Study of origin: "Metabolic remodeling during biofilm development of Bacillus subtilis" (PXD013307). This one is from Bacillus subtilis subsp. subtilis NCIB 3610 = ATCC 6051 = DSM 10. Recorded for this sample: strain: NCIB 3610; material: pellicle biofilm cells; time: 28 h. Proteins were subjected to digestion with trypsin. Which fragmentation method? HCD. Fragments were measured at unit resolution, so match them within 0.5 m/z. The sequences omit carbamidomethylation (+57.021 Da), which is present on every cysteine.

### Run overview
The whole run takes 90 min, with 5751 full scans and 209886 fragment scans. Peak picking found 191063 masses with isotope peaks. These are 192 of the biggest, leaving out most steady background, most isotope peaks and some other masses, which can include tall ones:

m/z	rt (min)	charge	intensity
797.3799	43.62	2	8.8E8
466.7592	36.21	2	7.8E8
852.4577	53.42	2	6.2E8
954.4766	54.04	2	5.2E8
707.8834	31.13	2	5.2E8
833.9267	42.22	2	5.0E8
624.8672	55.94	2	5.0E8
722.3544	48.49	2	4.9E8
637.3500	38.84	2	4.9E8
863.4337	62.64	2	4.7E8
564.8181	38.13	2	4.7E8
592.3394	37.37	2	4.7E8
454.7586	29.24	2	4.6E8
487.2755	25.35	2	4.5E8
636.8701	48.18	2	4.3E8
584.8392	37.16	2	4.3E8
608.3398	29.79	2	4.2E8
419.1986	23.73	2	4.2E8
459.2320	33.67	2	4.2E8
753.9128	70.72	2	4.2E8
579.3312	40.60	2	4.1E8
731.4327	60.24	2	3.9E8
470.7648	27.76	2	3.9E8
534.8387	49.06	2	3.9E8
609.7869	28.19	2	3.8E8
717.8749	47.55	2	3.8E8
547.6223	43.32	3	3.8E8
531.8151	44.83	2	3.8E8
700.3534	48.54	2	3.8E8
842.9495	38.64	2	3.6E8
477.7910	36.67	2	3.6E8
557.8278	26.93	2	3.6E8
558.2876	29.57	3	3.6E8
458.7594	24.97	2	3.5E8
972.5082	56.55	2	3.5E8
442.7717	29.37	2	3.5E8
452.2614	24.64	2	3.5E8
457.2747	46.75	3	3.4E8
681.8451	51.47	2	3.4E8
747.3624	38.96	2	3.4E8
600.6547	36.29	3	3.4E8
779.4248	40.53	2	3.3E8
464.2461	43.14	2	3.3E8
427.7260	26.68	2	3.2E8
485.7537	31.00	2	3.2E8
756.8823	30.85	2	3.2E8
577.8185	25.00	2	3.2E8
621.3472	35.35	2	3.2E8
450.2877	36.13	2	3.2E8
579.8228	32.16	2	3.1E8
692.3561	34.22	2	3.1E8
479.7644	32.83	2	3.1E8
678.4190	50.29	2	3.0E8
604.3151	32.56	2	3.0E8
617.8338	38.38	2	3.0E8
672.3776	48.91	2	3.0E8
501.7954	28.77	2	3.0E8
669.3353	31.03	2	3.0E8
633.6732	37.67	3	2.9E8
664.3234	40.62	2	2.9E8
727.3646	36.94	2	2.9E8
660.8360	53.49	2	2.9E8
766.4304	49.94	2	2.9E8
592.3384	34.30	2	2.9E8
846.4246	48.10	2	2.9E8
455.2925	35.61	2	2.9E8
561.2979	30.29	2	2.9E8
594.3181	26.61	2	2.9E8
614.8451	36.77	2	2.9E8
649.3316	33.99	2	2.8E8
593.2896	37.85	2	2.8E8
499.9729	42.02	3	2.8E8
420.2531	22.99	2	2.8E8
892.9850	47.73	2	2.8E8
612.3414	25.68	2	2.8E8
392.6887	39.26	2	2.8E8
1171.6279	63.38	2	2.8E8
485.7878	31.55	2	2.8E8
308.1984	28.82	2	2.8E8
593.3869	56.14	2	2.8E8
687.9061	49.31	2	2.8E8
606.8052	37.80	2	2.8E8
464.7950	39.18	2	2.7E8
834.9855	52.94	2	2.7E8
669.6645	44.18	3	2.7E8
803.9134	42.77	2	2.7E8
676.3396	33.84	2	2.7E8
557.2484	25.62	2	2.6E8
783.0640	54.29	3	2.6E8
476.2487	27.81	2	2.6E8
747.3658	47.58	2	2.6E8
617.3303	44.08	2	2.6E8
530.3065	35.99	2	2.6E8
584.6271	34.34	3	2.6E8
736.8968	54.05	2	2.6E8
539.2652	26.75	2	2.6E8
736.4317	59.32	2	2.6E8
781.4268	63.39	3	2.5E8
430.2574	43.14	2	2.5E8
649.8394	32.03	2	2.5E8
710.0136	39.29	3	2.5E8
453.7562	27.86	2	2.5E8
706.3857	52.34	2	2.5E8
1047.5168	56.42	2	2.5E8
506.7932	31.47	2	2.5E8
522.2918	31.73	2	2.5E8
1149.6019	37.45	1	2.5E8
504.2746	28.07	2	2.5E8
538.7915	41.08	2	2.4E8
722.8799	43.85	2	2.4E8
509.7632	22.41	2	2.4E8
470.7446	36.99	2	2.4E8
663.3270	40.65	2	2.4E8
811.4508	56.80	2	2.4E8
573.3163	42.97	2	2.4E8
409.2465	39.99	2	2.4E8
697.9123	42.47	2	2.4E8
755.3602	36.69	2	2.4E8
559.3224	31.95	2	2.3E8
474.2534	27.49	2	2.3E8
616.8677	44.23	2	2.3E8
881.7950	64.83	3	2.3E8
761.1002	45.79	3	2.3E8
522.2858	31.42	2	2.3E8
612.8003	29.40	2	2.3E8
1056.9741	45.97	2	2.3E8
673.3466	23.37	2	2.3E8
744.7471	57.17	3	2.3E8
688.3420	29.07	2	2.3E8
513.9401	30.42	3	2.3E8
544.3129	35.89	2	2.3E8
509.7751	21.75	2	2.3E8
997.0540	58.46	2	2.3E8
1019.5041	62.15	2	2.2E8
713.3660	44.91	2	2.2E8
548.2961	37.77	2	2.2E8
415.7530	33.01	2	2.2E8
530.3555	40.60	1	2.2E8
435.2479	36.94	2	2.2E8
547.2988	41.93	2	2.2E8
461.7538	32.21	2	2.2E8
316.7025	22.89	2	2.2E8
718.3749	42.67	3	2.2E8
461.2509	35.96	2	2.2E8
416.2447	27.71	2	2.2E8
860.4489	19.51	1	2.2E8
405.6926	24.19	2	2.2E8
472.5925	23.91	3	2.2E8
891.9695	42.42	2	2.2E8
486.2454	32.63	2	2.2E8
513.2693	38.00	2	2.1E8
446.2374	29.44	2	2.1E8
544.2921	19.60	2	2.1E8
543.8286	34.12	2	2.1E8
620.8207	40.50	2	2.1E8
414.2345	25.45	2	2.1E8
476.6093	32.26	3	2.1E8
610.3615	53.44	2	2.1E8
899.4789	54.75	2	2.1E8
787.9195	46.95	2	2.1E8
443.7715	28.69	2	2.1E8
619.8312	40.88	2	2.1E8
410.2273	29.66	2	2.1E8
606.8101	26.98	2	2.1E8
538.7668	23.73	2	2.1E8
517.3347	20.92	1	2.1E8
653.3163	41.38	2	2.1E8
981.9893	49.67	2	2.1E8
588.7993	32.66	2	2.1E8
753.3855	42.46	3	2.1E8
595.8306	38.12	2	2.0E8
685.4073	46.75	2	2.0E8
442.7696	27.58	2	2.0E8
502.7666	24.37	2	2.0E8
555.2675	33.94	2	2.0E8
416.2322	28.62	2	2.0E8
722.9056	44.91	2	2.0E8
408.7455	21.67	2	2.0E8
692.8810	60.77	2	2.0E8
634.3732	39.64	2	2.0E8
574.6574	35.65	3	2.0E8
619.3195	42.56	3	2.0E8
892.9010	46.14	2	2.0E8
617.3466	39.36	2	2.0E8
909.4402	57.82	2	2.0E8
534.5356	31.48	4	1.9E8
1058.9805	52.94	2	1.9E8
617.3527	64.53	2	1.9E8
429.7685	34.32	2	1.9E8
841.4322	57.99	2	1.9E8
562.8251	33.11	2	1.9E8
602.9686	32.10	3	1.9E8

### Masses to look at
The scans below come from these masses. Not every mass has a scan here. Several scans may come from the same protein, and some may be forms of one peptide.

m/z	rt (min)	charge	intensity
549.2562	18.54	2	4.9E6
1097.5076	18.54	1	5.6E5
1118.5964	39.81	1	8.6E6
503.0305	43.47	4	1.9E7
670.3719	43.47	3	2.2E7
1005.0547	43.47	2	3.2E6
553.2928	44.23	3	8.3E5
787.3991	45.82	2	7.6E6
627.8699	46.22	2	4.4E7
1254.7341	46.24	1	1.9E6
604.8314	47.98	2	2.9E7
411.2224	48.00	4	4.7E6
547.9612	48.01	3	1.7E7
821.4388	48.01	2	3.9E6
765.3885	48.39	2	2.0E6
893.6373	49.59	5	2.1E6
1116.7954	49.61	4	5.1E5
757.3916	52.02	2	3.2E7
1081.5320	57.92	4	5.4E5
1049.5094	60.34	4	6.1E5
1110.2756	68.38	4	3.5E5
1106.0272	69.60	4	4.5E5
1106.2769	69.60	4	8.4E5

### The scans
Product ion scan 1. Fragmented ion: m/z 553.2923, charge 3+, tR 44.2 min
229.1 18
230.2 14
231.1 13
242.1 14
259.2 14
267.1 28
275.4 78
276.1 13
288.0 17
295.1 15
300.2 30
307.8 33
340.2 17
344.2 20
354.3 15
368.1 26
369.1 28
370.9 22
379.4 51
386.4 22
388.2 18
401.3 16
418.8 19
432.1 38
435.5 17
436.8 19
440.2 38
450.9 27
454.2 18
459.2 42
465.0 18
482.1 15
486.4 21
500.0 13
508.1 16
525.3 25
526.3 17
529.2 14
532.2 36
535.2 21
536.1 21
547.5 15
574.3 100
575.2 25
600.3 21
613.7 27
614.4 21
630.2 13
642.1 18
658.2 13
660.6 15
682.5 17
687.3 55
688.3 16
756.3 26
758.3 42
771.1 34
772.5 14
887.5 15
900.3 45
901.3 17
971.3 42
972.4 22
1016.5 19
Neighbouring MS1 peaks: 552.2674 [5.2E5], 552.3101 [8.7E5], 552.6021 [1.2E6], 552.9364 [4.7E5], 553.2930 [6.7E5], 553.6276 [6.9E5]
Likeliest peptide: M(+15.99)FHPIEEALDALKK - near certain
Marked peaks:
229.1 18 n/a
230.2 14 n/a
231.1 13 n/a
242.1 14 n/a
259.2 14 n/a
267.1 28 a2
275.4 78 n/a
276.1 13 n/a
288.0 17 n/a
295.1 15 b2
300.2 30 n/a
307.8 33 n/a
340.2 17 n/a
344.2 20 y6 2+
354.3 15 n/a
368.1 26 n/a
369.1 28 n/a
370.9 22 n/a
379.4 51 y7 2+
386.4 22 b6 2+
388.2 18 y3
401.3 16 n/a
418.8 19 n/a
432.1 38 b3
435.5 17 n/a
436.8 19 n/a
440.2 38 n/a
450.9 27 b7 2+
454.2 18 n/a
459.2 42 y4
465.0 18 n/a
482.1 15 n/a
486.4 21 b8 2+
500.0 13 n/a
508.1 16 n/a
525.3 25 n/a
526.3 17 n/a
529.2 14 b4
532.2 36 n/a
535.2 21 n/a
536.1 21 n/a
547.5 15 prec-H2O 3+
574.3 100 y5
575.2 25 y5 iso1
600.3 21 b10 2+
613.7 27 y11 2+
614.4 21 n/a
630.2 13 n/a
642.1 18 b5
658.2 13 n/a
660.6 15 n/a
682.5 17 y12 2+
687.3 55 y6
688.3 16 y6 iso1
756.3 26 b13 2+ or y13 2+
758.3 42 y7
771.1 34 b6
772.5 14 n/a
887.5 15 y8
900.3 45 b7
901.3 17 b7 iso1
971.3 42 b8
972.4 22 b8 iso1
1016.5 19 y9

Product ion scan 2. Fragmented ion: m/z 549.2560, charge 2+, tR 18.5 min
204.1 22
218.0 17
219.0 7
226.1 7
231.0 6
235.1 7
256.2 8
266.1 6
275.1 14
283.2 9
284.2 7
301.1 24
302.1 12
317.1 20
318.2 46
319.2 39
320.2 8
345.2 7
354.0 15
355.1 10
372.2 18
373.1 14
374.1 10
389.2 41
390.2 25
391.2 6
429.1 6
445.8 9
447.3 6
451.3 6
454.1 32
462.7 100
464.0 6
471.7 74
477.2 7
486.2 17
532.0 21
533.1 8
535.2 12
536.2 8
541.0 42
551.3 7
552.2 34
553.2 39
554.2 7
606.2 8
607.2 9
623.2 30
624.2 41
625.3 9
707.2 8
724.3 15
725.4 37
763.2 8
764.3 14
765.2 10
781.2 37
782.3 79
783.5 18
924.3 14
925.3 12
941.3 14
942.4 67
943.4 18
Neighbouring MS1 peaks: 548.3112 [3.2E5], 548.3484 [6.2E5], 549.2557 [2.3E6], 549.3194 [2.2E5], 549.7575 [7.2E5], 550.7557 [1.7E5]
Likeliest peptide: GVCGTAYANGK - near certain
Marked peaks:
204.1 22 y2
218.0 17 n/a
219.0 7 n/a
226.1 7 n/a
231.0 6 n/a
235.1 7 n/a
256.2 8 n/a
266.1 6 n/a
275.1 14 n/a
283.2 9 n/a
284.2 7 n/a
301.1 24 y3-NH3
302.1 12 n/a
317.1 20 b3
318.2 46 y3
319.2 39 n/a
320.2 8 n/a
345.2 7 n/a
354.0 15 n/a
355.1 10 n/a
372.2 18 y4-NH3
373.1 14 n/a
374.1 10 n/a
389.2 41 y4
390.2 25 n/a
391.2 6 n/a
429.1 6 n/a
445.8 9 n/a
447.3 6 a5
451.3 6 n/a
454.1 32 n/a
462.7 100 n/a
464.0 6 n/a
471.7 74 y9 2+
477.2 7 n/a
486.2 17 n/a
532.0 21 n/a
533.1 8 n/a
535.2 12 y5-NH3
536.2 8 n/a
541.0 42 n/a
551.3 7 n/a
552.2 34 y5
553.2 39 n/a
554.2 7 n/a
606.2 8 y6-NH3
607.2 9 n/a
623.2 30 y6
624.2 41 n/a
625.3 9 n/a
707.2 8 y7-NH3
724.3 15 y7
725.4 37 n/a
763.2 8 n/a
764.3 14 y8-NH3
765.2 10 n/a
781.2 37 y8
782.3 79 n/a
783.5 18 n/a
924.3 14 y9-NH3
925.3 12 n/a
941.3 14 y9
942.4 67 n/a
943.4 18 n/a

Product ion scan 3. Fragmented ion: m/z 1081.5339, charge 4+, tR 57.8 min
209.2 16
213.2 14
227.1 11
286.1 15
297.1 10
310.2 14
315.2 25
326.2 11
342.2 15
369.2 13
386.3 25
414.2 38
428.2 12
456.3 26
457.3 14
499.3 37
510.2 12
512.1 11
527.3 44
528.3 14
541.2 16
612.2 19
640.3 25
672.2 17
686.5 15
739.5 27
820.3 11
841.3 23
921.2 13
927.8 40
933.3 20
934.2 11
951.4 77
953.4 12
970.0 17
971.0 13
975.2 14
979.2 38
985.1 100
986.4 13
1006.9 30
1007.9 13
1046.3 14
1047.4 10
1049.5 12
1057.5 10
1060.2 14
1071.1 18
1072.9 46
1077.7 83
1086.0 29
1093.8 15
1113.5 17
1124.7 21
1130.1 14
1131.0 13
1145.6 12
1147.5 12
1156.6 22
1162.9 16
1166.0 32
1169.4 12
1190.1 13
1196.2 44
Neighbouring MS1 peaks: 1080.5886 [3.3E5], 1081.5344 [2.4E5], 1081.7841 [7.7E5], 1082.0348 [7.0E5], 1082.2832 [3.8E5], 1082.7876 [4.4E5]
Likeliest peptide: KGEVIIVVDDEDRENEGDFVALAEHATPEVINFMATHGR - near certain
Marked peaks:
209.2 16 n/a
213.2 14 n/a
227.1 11 n/a
286.1 15 n/a
297.1 10 b3-H2O
310.2 14 n/a
315.2 25 b3
326.2 11 n/a
342.2 15 n/a
369.2 13 y3
386.3 25 a4
414.2 38 b4
428.2 12 n/a
456.3 26 n/a
457.3 14 n/a
499.3 37 a5
510.2 12 b5-NH3
512.1 11 n/a
527.3 44 b5
528.3 14 b5 iso1
541.2 16 y5
612.2 19 n/a
640.3 25 b6
672.2 17 y6
686.5 15 y12 2+
739.5 27 b7
820.3 11 n/a
841.3 23 n/a
921.2 13 n/a
927.8 40 b25 3+
933.3 20 y8
934.2 11 y8 iso1
951.4 77 b26 3+
953.4 12 b9
970.0 17 n/a
971.0 13 n/a
975.2 14 n/a
979.2 38 n/a
985.1 100 b27 3+
986.4 13 n/a
1006.9 30 b18 2+
1007.9 13 n/a
1046.3 14 n/a
1047.4 10 n/a
1049.5 12 n/a
1057.5 10 n/a
1060.2 14 n/a
1071.1 18 n/a
1072.9 46 n/a
1077.7 83 n/a
1086.0 29 n/a
1093.8 15 n/a
1113.5 17 n/a
1124.7 21 n/a
1130.1 14 b20 2+
1131.0 13 n/a
1145.6 12 y10
1147.5 12 n/a
1156.6 22 n/a
1162.9 16 n/a
1166.0 32 b21 2+
1169.4 12 n/a
1190.1 13 n/a
1196.2 44 n/a

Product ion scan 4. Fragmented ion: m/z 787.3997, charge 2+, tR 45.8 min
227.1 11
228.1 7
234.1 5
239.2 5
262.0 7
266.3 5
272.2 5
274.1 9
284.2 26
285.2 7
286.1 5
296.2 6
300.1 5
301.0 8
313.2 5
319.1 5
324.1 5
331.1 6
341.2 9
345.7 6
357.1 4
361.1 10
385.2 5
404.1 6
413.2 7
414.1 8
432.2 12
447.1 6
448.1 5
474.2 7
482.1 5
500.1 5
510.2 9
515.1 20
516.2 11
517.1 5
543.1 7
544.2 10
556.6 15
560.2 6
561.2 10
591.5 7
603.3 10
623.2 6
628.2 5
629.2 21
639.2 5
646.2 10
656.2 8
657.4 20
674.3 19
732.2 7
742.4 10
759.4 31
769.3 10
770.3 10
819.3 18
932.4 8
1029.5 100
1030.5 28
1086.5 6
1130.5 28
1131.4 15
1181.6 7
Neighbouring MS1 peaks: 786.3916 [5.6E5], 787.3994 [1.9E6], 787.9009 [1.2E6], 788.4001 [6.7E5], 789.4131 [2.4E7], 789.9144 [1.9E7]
Likeliest peptide: GLICTPLSEEIADR - near certain
Marked peaks:
227.1 11 n/a
228.1 7 n/a
234.1 5 n/a
239.2 5 n/a
262.0 7 n/a
266.3 5 b3-H2O
272.2 5 y2-H2O
274.1 9 n/a
284.2 26 b3
285.2 7 n/a
286.1 5 n/a
296.2 6 n/a
300.1 5 n/a
301.0 8 n/a
313.2 5 n/a
319.1 5 n/a
324.1 5 n/a
331.1 6 n/a
341.2 9 n/a
345.7 6 n/a
357.1 4 n/a
361.1 10 y3
385.2 5 n/a
404.1 6 n/a
413.2 7 n/a
414.1 8 n/a
432.2 12 n/a
447.1 6 n/a
448.1 5 n/a
474.2 7 y4
482.1 5 n/a
500.1 5 n/a
510.2 9 n/a
515.1 20 n/a
516.2 11 n/a
517.1 5 n/a
543.1 7 n/a
544.2 10 n/a
556.6 15 n/a
560.2 6 n/a
561.2 10 n/a
591.5 7 n/a
603.3 10 y5
623.2 6 n/a
628.2 5 n/a
629.2 21 n/a
639.2 5 n/a
646.2 10 y11 2+
656.2 8 n/a
657.4 20 n/a
674.3 19 n/a
732.2 7 y6
742.4 10 n/a
759.4 31 y13 2+
769.3 10 n/a
770.3 10 n/a
819.3 18 y7
932.4 8 y8
1029.5 100 y9
1030.5 28 y9 iso1
1086.5 6 n/a
1130.5 28 y10
1131.4 15 y10 iso1
1181.6 7 n/a

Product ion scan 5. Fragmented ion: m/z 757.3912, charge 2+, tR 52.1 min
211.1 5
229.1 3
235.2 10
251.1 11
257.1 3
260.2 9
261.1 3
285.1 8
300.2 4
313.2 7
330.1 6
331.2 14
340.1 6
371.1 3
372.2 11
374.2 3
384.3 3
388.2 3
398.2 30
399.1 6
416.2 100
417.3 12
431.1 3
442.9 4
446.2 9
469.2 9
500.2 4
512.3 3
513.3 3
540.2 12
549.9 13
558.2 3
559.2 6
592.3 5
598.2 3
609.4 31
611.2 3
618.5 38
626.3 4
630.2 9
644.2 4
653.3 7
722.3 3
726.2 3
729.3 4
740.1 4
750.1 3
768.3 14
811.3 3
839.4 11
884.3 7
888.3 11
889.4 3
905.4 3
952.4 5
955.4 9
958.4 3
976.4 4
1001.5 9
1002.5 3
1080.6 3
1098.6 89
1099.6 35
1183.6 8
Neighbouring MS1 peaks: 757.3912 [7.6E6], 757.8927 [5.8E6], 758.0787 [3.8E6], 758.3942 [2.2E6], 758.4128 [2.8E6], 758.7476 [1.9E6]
Likeliest peptide: MFHPIEEALDALK - near certain
Marked peaks:
211.1 5 n/a
229.1 3 n/a
235.2 10 n/a
251.1 11 a2
257.1 3 n/a
260.2 9 y2
261.1 3 n/a
285.1 8 n/a
300.2 4 n/a
313.2 7 y3-H2O
330.1 6 n/a
331.2 14 y3
340.1 6 n/a
371.1 3 n/a
372.2 11 n/a
374.2 3 n/a
384.3 3 n/a
388.2 3 a3
398.2 30 b3-H2O
399.1 6 b3-H2O iso1
416.2 100 b3
417.3 12 b3 iso1
431.1 3 n/a
442.9 4 n/a
446.2 9 y4
469.2 9 n/a
500.2 4 n/a
512.3 3 n/a
513.3 3 n/a
540.2 12 n/a
549.9 13 y10 2+
558.2 3 n/a
559.2 6 y5
592.3 5 n/a
598.2 3 a5
609.4 31 y11-H2O 2+
611.2 3 n/a
618.5 38 y11 2+
626.3 4 b5
630.2 9 y6
644.2 4 n/a
653.3 7 n/a
722.3 3 n/a
726.2 3 n/a
729.3 4 n/a
740.1 4 n/a
750.1 3 n/a
768.3 14 n/a
811.3 3 n/a
839.4 11 n/a
884.3 7 b7
888.3 11 y8
889.4 3 y8 iso1
905.4 3 n/a
952.4 5 n/a
955.4 9 b8
958.4 3 n/a
976.4 4 n/a
1001.5 9 y9
1002.5 3 y9 iso1
1080.6 3 y10-H2O
1098.6 89 y10
1099.6 35 y10 iso1
1183.6 8 b10

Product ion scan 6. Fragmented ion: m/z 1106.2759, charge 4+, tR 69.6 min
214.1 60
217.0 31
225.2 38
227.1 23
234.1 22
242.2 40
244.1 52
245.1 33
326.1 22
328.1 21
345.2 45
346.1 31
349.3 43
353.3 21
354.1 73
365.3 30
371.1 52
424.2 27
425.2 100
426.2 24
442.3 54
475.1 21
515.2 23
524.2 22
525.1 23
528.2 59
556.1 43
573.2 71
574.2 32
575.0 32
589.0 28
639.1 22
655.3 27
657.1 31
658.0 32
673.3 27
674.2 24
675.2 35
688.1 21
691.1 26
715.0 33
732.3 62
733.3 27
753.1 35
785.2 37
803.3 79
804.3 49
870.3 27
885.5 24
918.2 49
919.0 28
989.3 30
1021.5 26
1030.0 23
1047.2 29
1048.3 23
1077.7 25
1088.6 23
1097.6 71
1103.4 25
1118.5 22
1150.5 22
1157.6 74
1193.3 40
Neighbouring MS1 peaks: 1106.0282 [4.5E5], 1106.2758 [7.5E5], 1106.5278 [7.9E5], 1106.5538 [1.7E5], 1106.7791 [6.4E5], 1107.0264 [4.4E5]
Likeliest peptide: QLEAMTEDETDQIANYANASALLYHSLPEVNWAGFYFAK as its M+1 isotope - likely
Marked peaks:
214.1 60 a2
217.0 31 n/a
225.2 38 n/a
227.1 23 n/a
234.1 22 n/a
242.2 40 b2
244.1 52 n/a
245.1 33 n/a
326.1 22 n/a
328.1 21 n/a
345.2 45 n/a
346.1 31 n/a
349.3 43 n/a
353.3 21 n/a
354.1 73 b3-NH3
365.3 30 y3
371.1 52 b3
424.2 27 b4-H2O
425.2 100 b4-NH3
426.2 24 b4-NH3 iso1
442.3 54 b4
475.1 21 n/a
515.2 23 n/a
524.2 22 b9 2+
525.1 23 n/a
528.2 59 y4
556.1 43 b5-NH3
573.2 71 b5
574.2 32 b5 iso1
575.0 32 n/a
589.0 28 n/a
639.1 22 n/a
655.3 27 n/a
657.1 31 n/a
658.0 32 n/a
673.3 27 n/a
674.2 24 n/a
675.2 35 y5
688.1 21 n/a
691.1 26 n/a
715.0 33 y12 2+
732.3 62 y6
733.3 27 y6 iso1
753.1 35 n/a
785.2 37 n/a
803.3 79 y7 or b7
804.3 49 n/a
870.3 27 n/a
885.5 24 n/a
918.2 49 n/a
919.0 28 n/a
989.3 30 y8
1021.5 26 y17 2+
1030.0 23 n/a
1047.2 29 b9
1048.3 23 b9 iso1
1077.7 25 n/a
1088.6 23 n/a
1097.6 71 n/a
1103.4 25 y9
1118.5 22 n/a
1150.5 22 n/a
1157.6 74 n/a
1193.3 40 n/a

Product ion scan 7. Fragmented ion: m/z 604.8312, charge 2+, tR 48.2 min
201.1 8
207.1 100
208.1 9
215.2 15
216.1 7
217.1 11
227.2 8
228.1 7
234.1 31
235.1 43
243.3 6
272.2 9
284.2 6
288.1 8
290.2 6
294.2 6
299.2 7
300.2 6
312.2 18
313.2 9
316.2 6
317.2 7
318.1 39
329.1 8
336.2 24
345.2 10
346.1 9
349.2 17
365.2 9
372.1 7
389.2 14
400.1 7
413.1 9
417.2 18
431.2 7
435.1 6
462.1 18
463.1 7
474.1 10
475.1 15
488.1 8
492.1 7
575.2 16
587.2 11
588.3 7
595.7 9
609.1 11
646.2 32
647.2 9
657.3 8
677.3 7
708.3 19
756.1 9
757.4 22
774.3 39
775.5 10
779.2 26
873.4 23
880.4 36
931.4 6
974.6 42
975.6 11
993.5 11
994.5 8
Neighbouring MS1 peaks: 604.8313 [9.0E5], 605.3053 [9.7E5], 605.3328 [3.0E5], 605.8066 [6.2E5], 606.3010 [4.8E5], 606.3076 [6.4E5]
Likeliest peptide: SFTVQALLDSK - near certain
Marked peaks:
201.1 8 n/a
207.1 100 a2
208.1 9 n/a
215.2 15 n/a
216.1 7 n/a
217.1 11 b2-H2O or y2-NH3
227.2 8 n/a
228.1 7 n/a
234.1 31 y2
235.1 43 b2
243.3 6 n/a
272.2 9 n/a
284.2 6 n/a
288.1 8 y5 2+
290.2 6 n/a
294.2 6 n/a
299.2 7 n/a
300.2 6 n/a
312.2 18 n/a
313.2 9 n/a
316.2 6 n/a
317.2 7 n/a
318.1 39 b3-H2O
329.1 8 n/a
336.2 24 b3
345.2 10 n/a
346.1 9 n/a
349.2 17 y3
365.2 9 n/a
372.1 7 n/a
389.2 14 n/a
400.1 7 n/a
413.1 9 n/a
417.2 18 b4-H2O
431.2 7 n/a
435.1 6 b4
462.1 18 y4
463.1 7 y4 iso1
474.1 10 n/a
475.1 15 n/a
488.1 8 n/a
492.1 7 n/a
575.2 16 y5
587.2 11 n/a
588.3 7 n/a
595.7 9 prec-H2O 2+
609.1 11 n/a
646.2 32 y6
647.2 9 y6 iso1
657.3 8 n/a
677.3 7 n/a
708.3 19 n/a
756.1 9 n/a
757.4 22 y7-NH3
774.3 39 y7
775.5 10 y7 iso1
779.2 26 n/a
873.4 23 y8
880.4 36 n/a
931.4 6 n/a
974.6 42 y9
975.6 11 y9 iso1
993.5 11 n/a
994.5 8 n/a

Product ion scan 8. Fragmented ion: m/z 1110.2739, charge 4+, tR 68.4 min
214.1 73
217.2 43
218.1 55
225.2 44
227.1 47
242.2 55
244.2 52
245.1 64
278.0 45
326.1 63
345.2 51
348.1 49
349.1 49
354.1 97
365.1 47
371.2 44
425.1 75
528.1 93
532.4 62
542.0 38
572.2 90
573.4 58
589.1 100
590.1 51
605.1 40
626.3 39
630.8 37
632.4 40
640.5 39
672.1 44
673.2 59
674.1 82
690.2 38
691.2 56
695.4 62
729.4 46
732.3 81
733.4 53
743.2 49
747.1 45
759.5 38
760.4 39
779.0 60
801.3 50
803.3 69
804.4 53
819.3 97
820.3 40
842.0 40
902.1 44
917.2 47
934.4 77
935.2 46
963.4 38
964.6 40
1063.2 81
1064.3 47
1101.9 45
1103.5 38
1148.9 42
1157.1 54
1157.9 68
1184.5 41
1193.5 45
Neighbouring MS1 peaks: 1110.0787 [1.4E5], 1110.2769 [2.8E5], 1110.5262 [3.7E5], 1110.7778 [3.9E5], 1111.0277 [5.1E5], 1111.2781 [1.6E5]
Likeliest peptide: QLEAM(+15.99)TEDETDQIANYANASALLYHSLPEVNWAGFYFAK as its M+1 isotope - likely; or QLEAM(+15.99)TEDETDQIAN(+0.98)YANASALLYHSLPEVNWAGFYFAK - long shot; or QLEAM(+15.99)TEDETDQIANYAN(+0.98)ASALLYHSLPEVNWAGFYFAK - long shot
Deamidation and a 13C precursor both add about 1 Da.
Marked peaks (first sequence):
214.1 73 a2
217.2 43 n/a
218.1 55 y2
225.2 44 n/a
227.1 47 n/a
242.2 55 n/a
244.2 52 n/a
245.1 64 n/a
278.0 45 n/a
326.1 63 n/a
345.2 51 n/a
348.1 49 n/a
349.1 49 n/a
354.1 97 n/a
365.1 47 y3
371.2 44 b3
425.1 75 n/a
528.1 93 y4
532.4 62 n/a
542.0 38 n/a
572.2 90 n/a
573.4 58 n/a
589.1 100 b5
590.1 51 b5 iso1
605.1 40 n/a
626.3 39 n/a
630.8 37 n/a
632.4 40 n/a
640.5 39 n/a
672.1 44 n/a
673.2 59 n/a
674.1 82 n/a
690.2 38 b6
691.2 56 n/a
695.4 62 n/a
729.4 46 n/a
732.3 81 y6
733.4 53 n/a
743.2 49 n/a
747.1 45 n/a
759.5 38 n/a
760.4 39 n/a
779.0 60 n/a
801.3 50 n/a
803.3 69 y7
804.4 53 n/a
819.3 97 b7
820.3 40 b7 iso1
842.0 40 n/a
902.1 44 n/a
917.2 47 n/a
934.4 77 b8
935.2 46 b8 iso1
963.4 38 n/a
964.6 40 n/a
1063.2 81 b9 or b19 2+
1064.3 47 n/a
1101.9 45 n/a
1103.5 38 y9
1148.9 42 n/a
1157.1 54 y20 2+
1157.9 68 n/a
1184.5 41 n/a
1193.5 45 n/a

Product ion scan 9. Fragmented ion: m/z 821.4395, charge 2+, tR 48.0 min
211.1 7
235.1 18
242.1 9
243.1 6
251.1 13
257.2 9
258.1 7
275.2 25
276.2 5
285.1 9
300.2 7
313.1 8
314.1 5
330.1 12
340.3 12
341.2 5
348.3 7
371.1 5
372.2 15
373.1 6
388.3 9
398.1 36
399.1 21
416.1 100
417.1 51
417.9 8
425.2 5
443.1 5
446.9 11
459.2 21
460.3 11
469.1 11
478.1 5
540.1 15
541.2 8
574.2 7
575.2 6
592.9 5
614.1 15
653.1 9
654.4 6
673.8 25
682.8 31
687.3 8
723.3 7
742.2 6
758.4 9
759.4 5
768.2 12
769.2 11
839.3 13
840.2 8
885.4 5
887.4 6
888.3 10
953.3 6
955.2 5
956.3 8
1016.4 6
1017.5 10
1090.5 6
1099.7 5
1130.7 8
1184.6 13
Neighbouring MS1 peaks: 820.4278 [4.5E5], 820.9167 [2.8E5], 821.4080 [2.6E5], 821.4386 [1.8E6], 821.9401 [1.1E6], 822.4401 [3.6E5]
Compared with scan 1, this peptide measures about 15.99 Da lighter. Recurring here: that scan's y4, y5, y6, y7, y8, y9, y11 2+ and y12 2+. Moved by the same mass: scan 1's b3 to 416.1, b8 to 955.2.
Likeliest peptide: MFHPIEEALDALKK - near certain
Marked peaks:
211.1 7 n/a
235.1 18 n/a
242.1 9 n/a
243.1 6 n/a
251.1 13 a2
257.2 9 y2-H2O
258.1 7 n/a
275.2 25 y2
276.2 5 n/a
285.1 9 n/a
300.2 7 n/a
313.1 8 n/a
314.1 5 n/a
330.1 12 n/a
340.3 12 n/a
341.2 5 n/a
348.3 7 n/a
371.1 5 n/a
372.2 15 n/a
373.1 6 n/a
388.3 9 y3
398.1 36 b3-H2O
399.1 21 n/a
416.1 100 b3
417.1 51 n/a
417.9 8 n/a
425.2 5 n/a
443.1 5 n/a
446.9 11 n/a
459.2 21 y4
460.3 11 n/a
469.1 11 n/a
478.1 5 n/a
540.1 15 n/a
541.2 8 n/a
574.2 7 y5
575.2 6 n/a
592.9 5 n/a
614.1 15 y11 2+
653.1 9 n/a
654.4 6 n/a
673.8 25 n/a
682.8 31 y12 2+
687.3 8 y6
723.3 7 n/a
742.2 6 n/a
758.4 9 y7
759.4 5 y7 iso1
768.2 12 n/a
769.2 11 n/a
839.3 13 n/a
840.2 8 n/a
885.4 5 n/a
887.4 6 y8
888.3 10 n/a
953.3 6 n/a
955.2 5 b8
956.3 8 n/a
1016.4 6 y9
1017.5 10 n/a
1090.5 6 n/a
1099.7 5 n/a
1130.7 8 n/a
1184.6 13 n/a

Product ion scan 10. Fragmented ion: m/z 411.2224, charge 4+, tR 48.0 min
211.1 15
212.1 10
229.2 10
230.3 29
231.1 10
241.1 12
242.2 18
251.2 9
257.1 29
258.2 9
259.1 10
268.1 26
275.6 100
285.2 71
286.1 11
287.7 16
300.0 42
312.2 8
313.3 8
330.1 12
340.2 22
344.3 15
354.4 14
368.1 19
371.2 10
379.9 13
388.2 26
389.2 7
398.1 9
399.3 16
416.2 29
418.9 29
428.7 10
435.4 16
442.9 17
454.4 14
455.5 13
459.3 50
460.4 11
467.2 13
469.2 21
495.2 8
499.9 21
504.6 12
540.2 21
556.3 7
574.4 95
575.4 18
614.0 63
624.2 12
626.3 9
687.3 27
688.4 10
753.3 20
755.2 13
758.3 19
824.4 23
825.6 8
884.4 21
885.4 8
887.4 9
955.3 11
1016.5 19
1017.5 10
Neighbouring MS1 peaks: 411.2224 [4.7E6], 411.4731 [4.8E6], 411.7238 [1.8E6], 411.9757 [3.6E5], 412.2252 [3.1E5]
Same neutral mass as scan 9, at another charge and at about the same time. Shared peaks include that scan's y3, y4, y5, y6, y7, y8, y9 and y11 2+.
Likeliest peptide: MFHPIEEALDALKK - near certain
Marked peaks:
211.1 15 n/a
212.1 10 n/a
229.2 10 n/a
230.3 29 y4 2+
231.1 10 n/a
241.1 12 n/a
242.2 18 n/a
251.2 9 n/a
257.1 29 b4 2+ or y2-H2O
258.2 9 n/a
259.1 10 n/a
268.1 26 n/a
275.6 100 n/a
285.2 71 n/a
286.1 11 n/a
287.7 16 n/a
300.0 42 n/a
312.2 8 n/a
313.3 8 n/a
330.1 12 n/a
340.2 22 n/a
344.3 15 y6 2+
354.4 14 n/a
368.1 19 n/a
371.2 10 n/a
379.9 13 y7 2+
388.2 26 y3
389.2 7 y3 iso1
398.1 9 b3-H2O
399.3 16 n/a
416.2 29 b3
418.9 29 n/a
428.7 10 n/a
435.4 16 n/a
442.9 17 b7 2+
454.4 14 n/a
455.5 13 n/a
459.3 50 y4
460.4 11 y4 iso1
467.2 13 n/a
469.2 21 n/a
495.2 8 b4-H2O
499.9 21 n/a
504.6 12 n/a
540.2 21 n/a
556.3 7 n/a
574.4 95 y5
575.4 18 y5 iso1
614.0 63 y11 2+
624.2 12 n/a
626.3 9 b5
687.3 27 y6
688.4 10 y6 iso1
753.3 20 n/a
755.2 13 b6
758.3 19 y7
824.4 23 n/a
825.6 8 n/a
884.4 21 b7
885.4 8 b7 iso1
887.4 9 y8
955.3 11 b8
1016.5 19 y9
1017.5 10 y9 iso1

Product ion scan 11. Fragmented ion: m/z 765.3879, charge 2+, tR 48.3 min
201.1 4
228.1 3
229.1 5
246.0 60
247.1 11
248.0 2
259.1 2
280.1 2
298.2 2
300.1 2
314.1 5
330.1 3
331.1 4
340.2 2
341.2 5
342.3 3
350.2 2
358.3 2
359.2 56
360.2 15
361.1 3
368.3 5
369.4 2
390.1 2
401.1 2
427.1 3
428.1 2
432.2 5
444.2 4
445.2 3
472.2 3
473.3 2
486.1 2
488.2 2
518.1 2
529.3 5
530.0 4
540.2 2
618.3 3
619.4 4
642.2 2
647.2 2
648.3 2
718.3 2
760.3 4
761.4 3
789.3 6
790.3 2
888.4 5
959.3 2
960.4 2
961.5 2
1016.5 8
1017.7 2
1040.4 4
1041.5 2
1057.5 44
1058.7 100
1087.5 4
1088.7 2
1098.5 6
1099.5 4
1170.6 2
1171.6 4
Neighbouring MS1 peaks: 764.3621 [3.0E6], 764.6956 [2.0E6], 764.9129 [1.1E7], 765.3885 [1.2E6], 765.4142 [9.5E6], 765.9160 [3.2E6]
Against scan 5, the neutral mass is about 15.99 Da heavier. Recurring here: scan 5's y3, y8, y10 and y11 2+. Shifted by that mass: scan 5's b3 to 432.2, b5 to 642.2.
Likeliest peptide: M(+15.99)FHPIEEALDALK - likely
Marked peaks:
201.1 4 n/a
228.1 3 n/a
229.1 5 n/a
246.0 60 n/a
247.1 11 n/a
248.0 2 n/a
259.1 2 n/a
280.1 2 n/a
298.2 2 n/a
300.1 2 n/a
314.1 5 y3-NH3
330.1 3 n/a
331.1 4 y3
340.2 2 n/a
341.2 5 n/a
342.3 3 n/a
350.2 2 n/a
358.3 2 n/a
359.2 56 n/a
360.2 15 n/a
361.1 3 n/a
368.3 5 n/a
369.4 2 n/a
390.1 2 n/a
401.1 2 n/a
427.1 3 n/a
428.1 2 n/a
432.2 5 b3
444.2 4 n/a
445.2 3 n/a
472.2 3 n/a
473.3 2 n/a
486.1 2 n/a
488.2 2 n/a
518.1 2 n/a
529.3 5 n/a
530.0 4 n/a
540.2 2 n/a
618.3 3 y11 2+
619.4 4 n/a
642.2 2 b5
647.2 2 n/a
648.3 2 n/a
718.3 2 n/a
760.3 4 n/a
761.4 3 n/a
789.3 6 n/a
790.3 2 n/a
888.4 5 y8
959.3 2 n/a
960.4 2 n/a
961.5 2 n/a
1016.5 8 n/a
1017.7 2 n/a
1040.4 4 n/a
1041.5 2 n/a
1057.5 44 n/a
1058.7 100 n/a
1087.5 4 n/a
1088.7 2 n/a
1098.5 6 y10
1099.5 4 y10 iso1
1170.6 2 n/a
1171.6 4 n/a

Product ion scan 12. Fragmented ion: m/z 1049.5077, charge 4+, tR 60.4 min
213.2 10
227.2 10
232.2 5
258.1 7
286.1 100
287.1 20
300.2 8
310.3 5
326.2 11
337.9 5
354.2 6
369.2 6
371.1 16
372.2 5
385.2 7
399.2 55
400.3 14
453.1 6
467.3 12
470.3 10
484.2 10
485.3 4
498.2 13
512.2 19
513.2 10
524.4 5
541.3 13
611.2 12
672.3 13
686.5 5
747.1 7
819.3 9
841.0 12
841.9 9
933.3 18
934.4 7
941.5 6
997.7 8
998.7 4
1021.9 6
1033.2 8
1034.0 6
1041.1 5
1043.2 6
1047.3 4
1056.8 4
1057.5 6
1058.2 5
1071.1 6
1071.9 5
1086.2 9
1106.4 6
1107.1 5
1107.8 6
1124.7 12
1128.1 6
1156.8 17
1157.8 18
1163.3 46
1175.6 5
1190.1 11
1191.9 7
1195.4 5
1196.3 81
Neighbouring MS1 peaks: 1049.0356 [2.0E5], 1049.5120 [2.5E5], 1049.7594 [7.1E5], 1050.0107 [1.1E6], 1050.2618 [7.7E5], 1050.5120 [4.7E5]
Relative to scan 3, this peptide measures about 128.10 Da lighter. Shared peaks include scan 3's y3, y5, y6, y8 and y12 2+. Shifted by that mass: that scan's b4 to 286.1 (b3 here), b5 to 399.2 (b4 here), b6 to 512.2 (b5 here), b7 to 611.2 (b6 here).
Likeliest peptide: GEVIIVVDDEDRENEGDFVALAEHATPEVINFMATHGR - very likely
Marked peaks:
213.2 10 n/a
227.2 10 n/a
232.2 5 y2
258.1 7 a3
286.1 100 b3
287.1 20 n/a
300.2 8 n/a
310.3 5 n/a
326.2 11 n/a
337.9 5 n/a
354.2 6 n/a
369.2 6 y3
371.1 16 a4
372.2 5 n/a
385.2 7 n/a
399.2 55 b4
400.3 14 b4 iso1
453.1 6 n/a
467.3 12 y8 2+
470.3 10 y4
484.2 10 a5
485.3 4 n/a
498.2 13 n/a
512.2 19 b5
513.2 10 n/a
524.4 5 n/a
541.3 13 y5
611.2 12 b6
672.3 13 y6
686.5 5 y12 2+
747.1 7 n/a
819.3 9 y7
841.0 12 y15 2+
841.9 9 n/a
933.3 18 y8
934.4 7 y8 iso1
941.5 6 n/a
997.7 8 n/a
998.7 4 n/a
1021.9 6 n/a
1033.2 8 n/a
1034.0 6 n/a
1041.1 5 n/a
1043.2 6 n/a
1047.3 4 n/a
1056.8 4 n/a
1057.5 6 n/a
1058.2 5 n/a
1071.1 6 n/a
1071.9 5 n/a
1086.2 9 y29 3+
1106.4 6 n/a
1107.1 5 n/a
1107.8 6 n/a
1124.7 12 n/a
1128.1 6 n/a
1156.8 17 n/a
1157.8 18 n/a
1163.3 46 n/a
1175.6 5 n/a
1190.1 11 n/a
1191.9 7 n/a
1195.4 5 n/a
1196.3 81 n/a

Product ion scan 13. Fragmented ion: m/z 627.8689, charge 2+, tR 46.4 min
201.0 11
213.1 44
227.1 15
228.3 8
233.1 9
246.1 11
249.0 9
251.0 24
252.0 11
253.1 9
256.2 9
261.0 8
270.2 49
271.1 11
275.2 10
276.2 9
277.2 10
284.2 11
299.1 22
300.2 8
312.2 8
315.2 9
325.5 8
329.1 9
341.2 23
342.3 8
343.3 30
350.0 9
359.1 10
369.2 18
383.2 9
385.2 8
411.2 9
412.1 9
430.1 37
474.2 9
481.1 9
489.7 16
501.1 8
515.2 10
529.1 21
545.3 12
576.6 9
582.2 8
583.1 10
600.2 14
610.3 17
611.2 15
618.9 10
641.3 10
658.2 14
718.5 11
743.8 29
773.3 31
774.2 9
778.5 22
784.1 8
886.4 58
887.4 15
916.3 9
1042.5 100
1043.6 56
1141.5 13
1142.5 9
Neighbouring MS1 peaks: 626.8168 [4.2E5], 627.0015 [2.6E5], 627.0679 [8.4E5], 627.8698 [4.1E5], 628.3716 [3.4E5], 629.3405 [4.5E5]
Likeliest peptide: IVGVLDIDSPVK - near certain
Marked peaks:
201.0 11 n/a
213.1 44 b2
227.1 15 n/a
228.3 8 n/a
233.1 9 n/a
246.1 11 y2
249.0 9 n/a
251.0 24 n/a
252.0 11 n/a
253.1 9 n/a
256.2 9 n/a
261.0 8 n/a
270.2 49 b3
271.1 11 n/a
275.2 10 n/a
276.2 9 n/a
277.2 10 n/a
284.2 11 n/a
299.1 22 n/a
300.2 8 n/a
312.2 8 n/a
315.2 9 n/a
325.5 8 n/a
329.1 9 n/a
341.2 23 a4
342.3 8 n/a
343.3 30 y3
350.0 9 n/a
359.1 10 n/a
369.2 18 b4
383.2 9 n/a
385.2 8 n/a
411.2 9 n/a
412.1 9 n/a
430.1 37 y4
474.2 9 n/a
481.1 9 n/a
489.7 16 n/a
501.1 8 n/a
515.2 10 n/a
529.1 21 n/a
545.3 12 y5
576.6 9 n/a
582.2 8 n/a
583.1 10 n/a
600.2 14 n/a
610.3 17 n/a
611.2 15 n/a
618.9 10 prec-H2O 2+
641.3 10 y6-NH3
658.2 14 y6
718.5 11 n/a
743.8 29 n/a
773.3 31 y7
774.2 9 y7 iso1
778.5 22 n/a
784.1 8 n/a
886.4 58 y8
887.4 15 y8 iso1
916.3 9 n/a
1042.5 100 y10
1043.6 56 y10 iso1
1141.5 13 y11
1142.5 9 y11 iso1

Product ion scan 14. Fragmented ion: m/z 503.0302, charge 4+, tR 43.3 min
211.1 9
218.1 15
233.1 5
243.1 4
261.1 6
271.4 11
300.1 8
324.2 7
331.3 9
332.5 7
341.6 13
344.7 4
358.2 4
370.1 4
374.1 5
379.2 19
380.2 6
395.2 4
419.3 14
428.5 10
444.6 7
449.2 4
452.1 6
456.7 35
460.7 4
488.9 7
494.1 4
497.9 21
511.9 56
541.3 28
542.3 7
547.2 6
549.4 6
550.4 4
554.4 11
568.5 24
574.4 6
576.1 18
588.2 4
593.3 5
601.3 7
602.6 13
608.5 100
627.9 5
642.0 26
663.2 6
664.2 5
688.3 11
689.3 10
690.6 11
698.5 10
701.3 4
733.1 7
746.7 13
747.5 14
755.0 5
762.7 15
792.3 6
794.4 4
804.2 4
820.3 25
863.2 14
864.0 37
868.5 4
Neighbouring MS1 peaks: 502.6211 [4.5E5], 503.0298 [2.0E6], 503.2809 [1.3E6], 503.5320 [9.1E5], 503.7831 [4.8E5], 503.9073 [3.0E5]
Likeliest peptide: SVPSDFQRPGHIFPLIAK - near certain
Marked peaks:
211.1 9 n/a
218.1 15 y2
233.1 5 n/a
243.1 4 n/a
261.1 6 n/a
271.4 11 y5 2+
300.1 8 n/a
324.2 7 n/a
331.3 9 y3
332.5 7 n/a
341.6 13 n/a
344.7 4 n/a
358.2 4 n/a
370.1 4 n/a
374.1 5 n/a
379.2 19 n/a
380.2 6 n/a
395.2 4 n/a
419.3 14 n/a
428.5 10 n/a
444.6 7 n/a
449.2 4 n/a
452.1 6 n/a
456.7 35 n/a
460.7 4 n/a
488.9 7 n/a
494.1 4 n/a
497.9 21 n/a
511.9 56 n/a
541.3 28 y5
542.3 7 y5 iso1
547.2 6 n/a
549.4 6 n/a
550.4 4 n/a
554.4 11 n/a
568.5 24 n/a
574.4 6 n/a
576.1 18 y15 3+
588.2 4 n/a
593.3 5 n/a
601.3 7 n/a
602.6 13 n/a
608.5 100 y16 3+
627.9 5 n/a
642.0 26 n/a
663.2 6 n/a
664.2 5 n/a
688.3 11 y6
689.3 10 n/a
690.6 11 n/a
698.5 10 n/a
701.3 4 n/a
733.1 7 n/a
746.7 13 n/a
747.5 14 n/a
755.0 5 n/a
762.7 15 y13 2+
792.3 6 n/a
794.4 4 n/a
804.2 4 n/a
820.3 25 y14 2+
863.2 14 n/a
864.0 37 n/a
868.5 4 n/a

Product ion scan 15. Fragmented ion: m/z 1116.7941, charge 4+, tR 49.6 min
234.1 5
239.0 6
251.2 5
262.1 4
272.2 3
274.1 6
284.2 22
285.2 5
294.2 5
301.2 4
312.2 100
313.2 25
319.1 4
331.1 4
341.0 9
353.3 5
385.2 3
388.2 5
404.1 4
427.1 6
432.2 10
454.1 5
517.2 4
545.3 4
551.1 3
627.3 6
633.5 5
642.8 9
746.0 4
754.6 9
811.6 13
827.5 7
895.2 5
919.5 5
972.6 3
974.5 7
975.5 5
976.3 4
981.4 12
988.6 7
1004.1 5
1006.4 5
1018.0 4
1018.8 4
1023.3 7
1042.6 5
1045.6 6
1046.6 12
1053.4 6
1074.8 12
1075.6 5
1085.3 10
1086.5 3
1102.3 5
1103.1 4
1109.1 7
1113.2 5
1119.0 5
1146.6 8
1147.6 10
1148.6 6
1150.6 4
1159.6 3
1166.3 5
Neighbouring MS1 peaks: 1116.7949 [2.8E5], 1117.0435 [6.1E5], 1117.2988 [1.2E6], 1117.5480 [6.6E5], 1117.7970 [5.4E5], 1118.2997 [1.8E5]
Likeliest peptide: GLICTPLSEEIADRLDLHPMVEHNTDSHHTAFTVSIDHR - very likely
Marked peaks:
234.1 5 n/a
239.0 6 n/a
251.2 5 n/a
262.1 4 n/a
272.2 3 n/a
274.1 6 n/a
284.2 22 b3
285.2 5 n/a
294.2 5 y2-H2O
301.2 4 n/a
312.2 100 y2
313.2 25 n/a
319.1 4 n/a
331.1 4 n/a
341.0 9 n/a
353.3 5 n/a
385.2 3 n/a
388.2 5 n/a
404.1 4 n/a
427.1 6 y3
432.2 10 n/a
454.1 5 n/a
517.2 4 n/a
545.3 4 b5
551.1 3 n/a
627.3 6 y5
633.5 5 n/a
642.8 9 b12 2+ or y11 2+
746.0 4 n/a
754.6 9 y13 2+ or b20 3+
811.6 13 n/a
827.5 7 y7
895.2 5 n/a
919.5 5 n/a
972.6 3 n/a
974.5 7 y8
975.5 5 y8 iso1
976.3 4 n/a
981.4 12 n/a
988.6 7 n/a
1004.1 5 n/a
1006.4 5 n/a
1018.0 4 n/a
1018.8 4 n/a
1023.3 7 n/a
1042.6 5 n/a
1045.6 6 y9
1046.6 12 n/a
1053.4 6 n/a
1074.8 12 n/a
1075.6 5 n/a
1085.3 10 n/a
1086.5 3 n/a
1102.3 5 n/a
1103.1 4 n/a
1109.1 7 n/a
1113.2 5 n/a
1119.0 5 n/a
1146.6 8 y10
1147.6 10 n/a
1148.6 6 n/a
1150.6 4 n/a
1159.6 3 n/a
1166.3 5 n/a

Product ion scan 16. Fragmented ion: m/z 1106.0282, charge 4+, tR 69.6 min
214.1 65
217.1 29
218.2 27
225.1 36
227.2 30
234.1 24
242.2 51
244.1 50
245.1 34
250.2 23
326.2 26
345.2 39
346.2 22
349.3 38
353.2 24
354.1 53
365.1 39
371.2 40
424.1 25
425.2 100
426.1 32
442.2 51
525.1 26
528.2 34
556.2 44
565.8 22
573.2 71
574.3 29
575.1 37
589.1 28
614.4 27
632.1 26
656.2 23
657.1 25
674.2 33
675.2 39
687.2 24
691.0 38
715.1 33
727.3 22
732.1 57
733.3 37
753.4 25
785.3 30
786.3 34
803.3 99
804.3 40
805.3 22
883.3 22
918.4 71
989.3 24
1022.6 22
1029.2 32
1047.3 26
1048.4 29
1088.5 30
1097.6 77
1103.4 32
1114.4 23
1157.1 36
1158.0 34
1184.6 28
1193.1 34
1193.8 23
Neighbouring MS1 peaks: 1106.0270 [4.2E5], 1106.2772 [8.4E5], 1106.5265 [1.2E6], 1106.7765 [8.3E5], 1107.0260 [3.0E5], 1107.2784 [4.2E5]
Likeliest peptide: QLEAMTEDETDQIANYANASALLYHSLPEVNWAGFYFAK - near certain
Marked peaks:
214.1 65 a2
217.1 29 n/a
218.2 27 n/a
225.1 36 n/a
227.2 30 n/a
234.1 24 n/a
242.2 51 b2
244.1 50 n/a
245.1 34 n/a
250.2 23 n/a
326.2 26 n/a
345.2 39 n/a
346.2 22 n/a
349.3 38 n/a
353.2 24 b3-H2O
354.1 53 n/a
365.1 39 y3
371.2 40 b3
424.1 25 b4-H2O
425.2 100 n/a
426.1 32 n/a
442.2 51 b4
525.1 26 n/a
528.2 34 y4
556.2 44 n/a
565.8 22 n/a
573.2 71 b5
574.3 29 b5 iso1
575.1 37 n/a
589.1 28 n/a
614.4 27 n/a
632.1 26 n/a
656.2 23 b6-H2O
657.1 25 n/a
674.2 33 b6
675.2 39 y5
687.2 24 n/a
691.0 38 n/a
715.1 33 n/a
727.3 22 n/a
732.1 57 y6
733.3 37 n/a
753.4 25 n/a
785.3 30 b7-H2O or y7-H2O
786.3 34 n/a
803.3 99 y7 or b7
804.3 40 n/a
805.3 22 n/a
883.3 22 y15 2+
918.4 71 b8
989.3 24 y8
1022.6 22 n/a
1029.2 32 n/a
1047.3 26 b9
1048.4 29 n/a
1088.5 30 n/a
1097.6 77 n/a
1103.4 32 y9
1114.4 23 n/a
1157.1 36 y20 2+
1158.0 34 n/a
1184.6 28 n/a
1193.1 34 y21 2+
1193.8 23 n/a

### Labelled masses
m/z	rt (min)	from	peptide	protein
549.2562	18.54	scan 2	GVCGTAYANGK	ytsP
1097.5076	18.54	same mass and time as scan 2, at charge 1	GVCGTAYANGK	ytsP
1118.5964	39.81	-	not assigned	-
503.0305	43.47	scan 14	SVPSDFQRPGHIFPLIAK	ribBA
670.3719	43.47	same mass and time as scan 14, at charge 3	SVPSDFQRPGHIFPLIAK	ribBA
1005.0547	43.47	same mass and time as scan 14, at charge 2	SVPSDFQRPGHIFPLIAK	ribBA
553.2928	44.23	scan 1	M(+15.99)FHPIEEALDALKK	ribBA
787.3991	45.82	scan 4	GLICTPLSEEIADR	ribBA
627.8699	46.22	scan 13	IVGVLDIDSPVK	ytsP
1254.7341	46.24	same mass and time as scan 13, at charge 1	IVGVLDIDSPVK	ytsP
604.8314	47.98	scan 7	SFTVQALLDSK	ribBA
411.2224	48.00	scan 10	MFHPIEEALDALKK	ribBA
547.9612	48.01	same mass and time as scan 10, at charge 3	MFHPIEEALDALKK	ribBA
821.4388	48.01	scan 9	MFHPIEEALDALKK	ribBA
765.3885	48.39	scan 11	M(+15.99)FHPIEEALDALK (uncertain)	ribBA, if the peptide is right
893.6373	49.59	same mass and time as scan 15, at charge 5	GLICTPLSEEIADRLDLHPMVEHNTDSHHTAFTVSIDHR	ribBA
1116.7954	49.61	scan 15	GLICTPLSEEIADRLDLHPMVEHNTDSHHTAFTVSIDHR	ribBA
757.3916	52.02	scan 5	MFHPIEEALDALK	ribBA
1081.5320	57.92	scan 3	KGEVIIVVDDEDRENEGDFVALAEHATPEVINFMATHGR	ribBA
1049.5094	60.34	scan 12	GEVIIVVDDEDRENEGDFVALAEHATPEVINFMATHGR	ribBA
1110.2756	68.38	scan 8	QLEAM(+15.99)TEDETDQIANYANASALLYHSLPEVNWAGFYFAK as its M+1 isotope (uncertain)	ytsP
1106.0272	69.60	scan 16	QLEAMTEDETDQIANYANASALLYHSLPEVNWAGFYFAK	ytsP
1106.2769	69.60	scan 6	QLEAMTEDETDQIANYANASALLYHSLPEVNWAGFYFAK as its M+1 isotope (uncertain)	ytsP, if the peptide is right

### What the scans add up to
- Scans 1, 3, 4, 5, 7, 9, 10, 12, 14 and 15: 8 peptides of Riboflavin biosynthesis protein RibBA (ribBA, P17620). These scans cover residues 1-91 and 103-131 of its 398 residues. Scan 11 may belong here too.
- Scans 2, 8, 13 and 16: 3 peptides of Protein YtsP (ytsP, O34553). These scans cover residues 21-59, 84-94 and 128-139 of its 163 residues. Scan 6 may belong here too.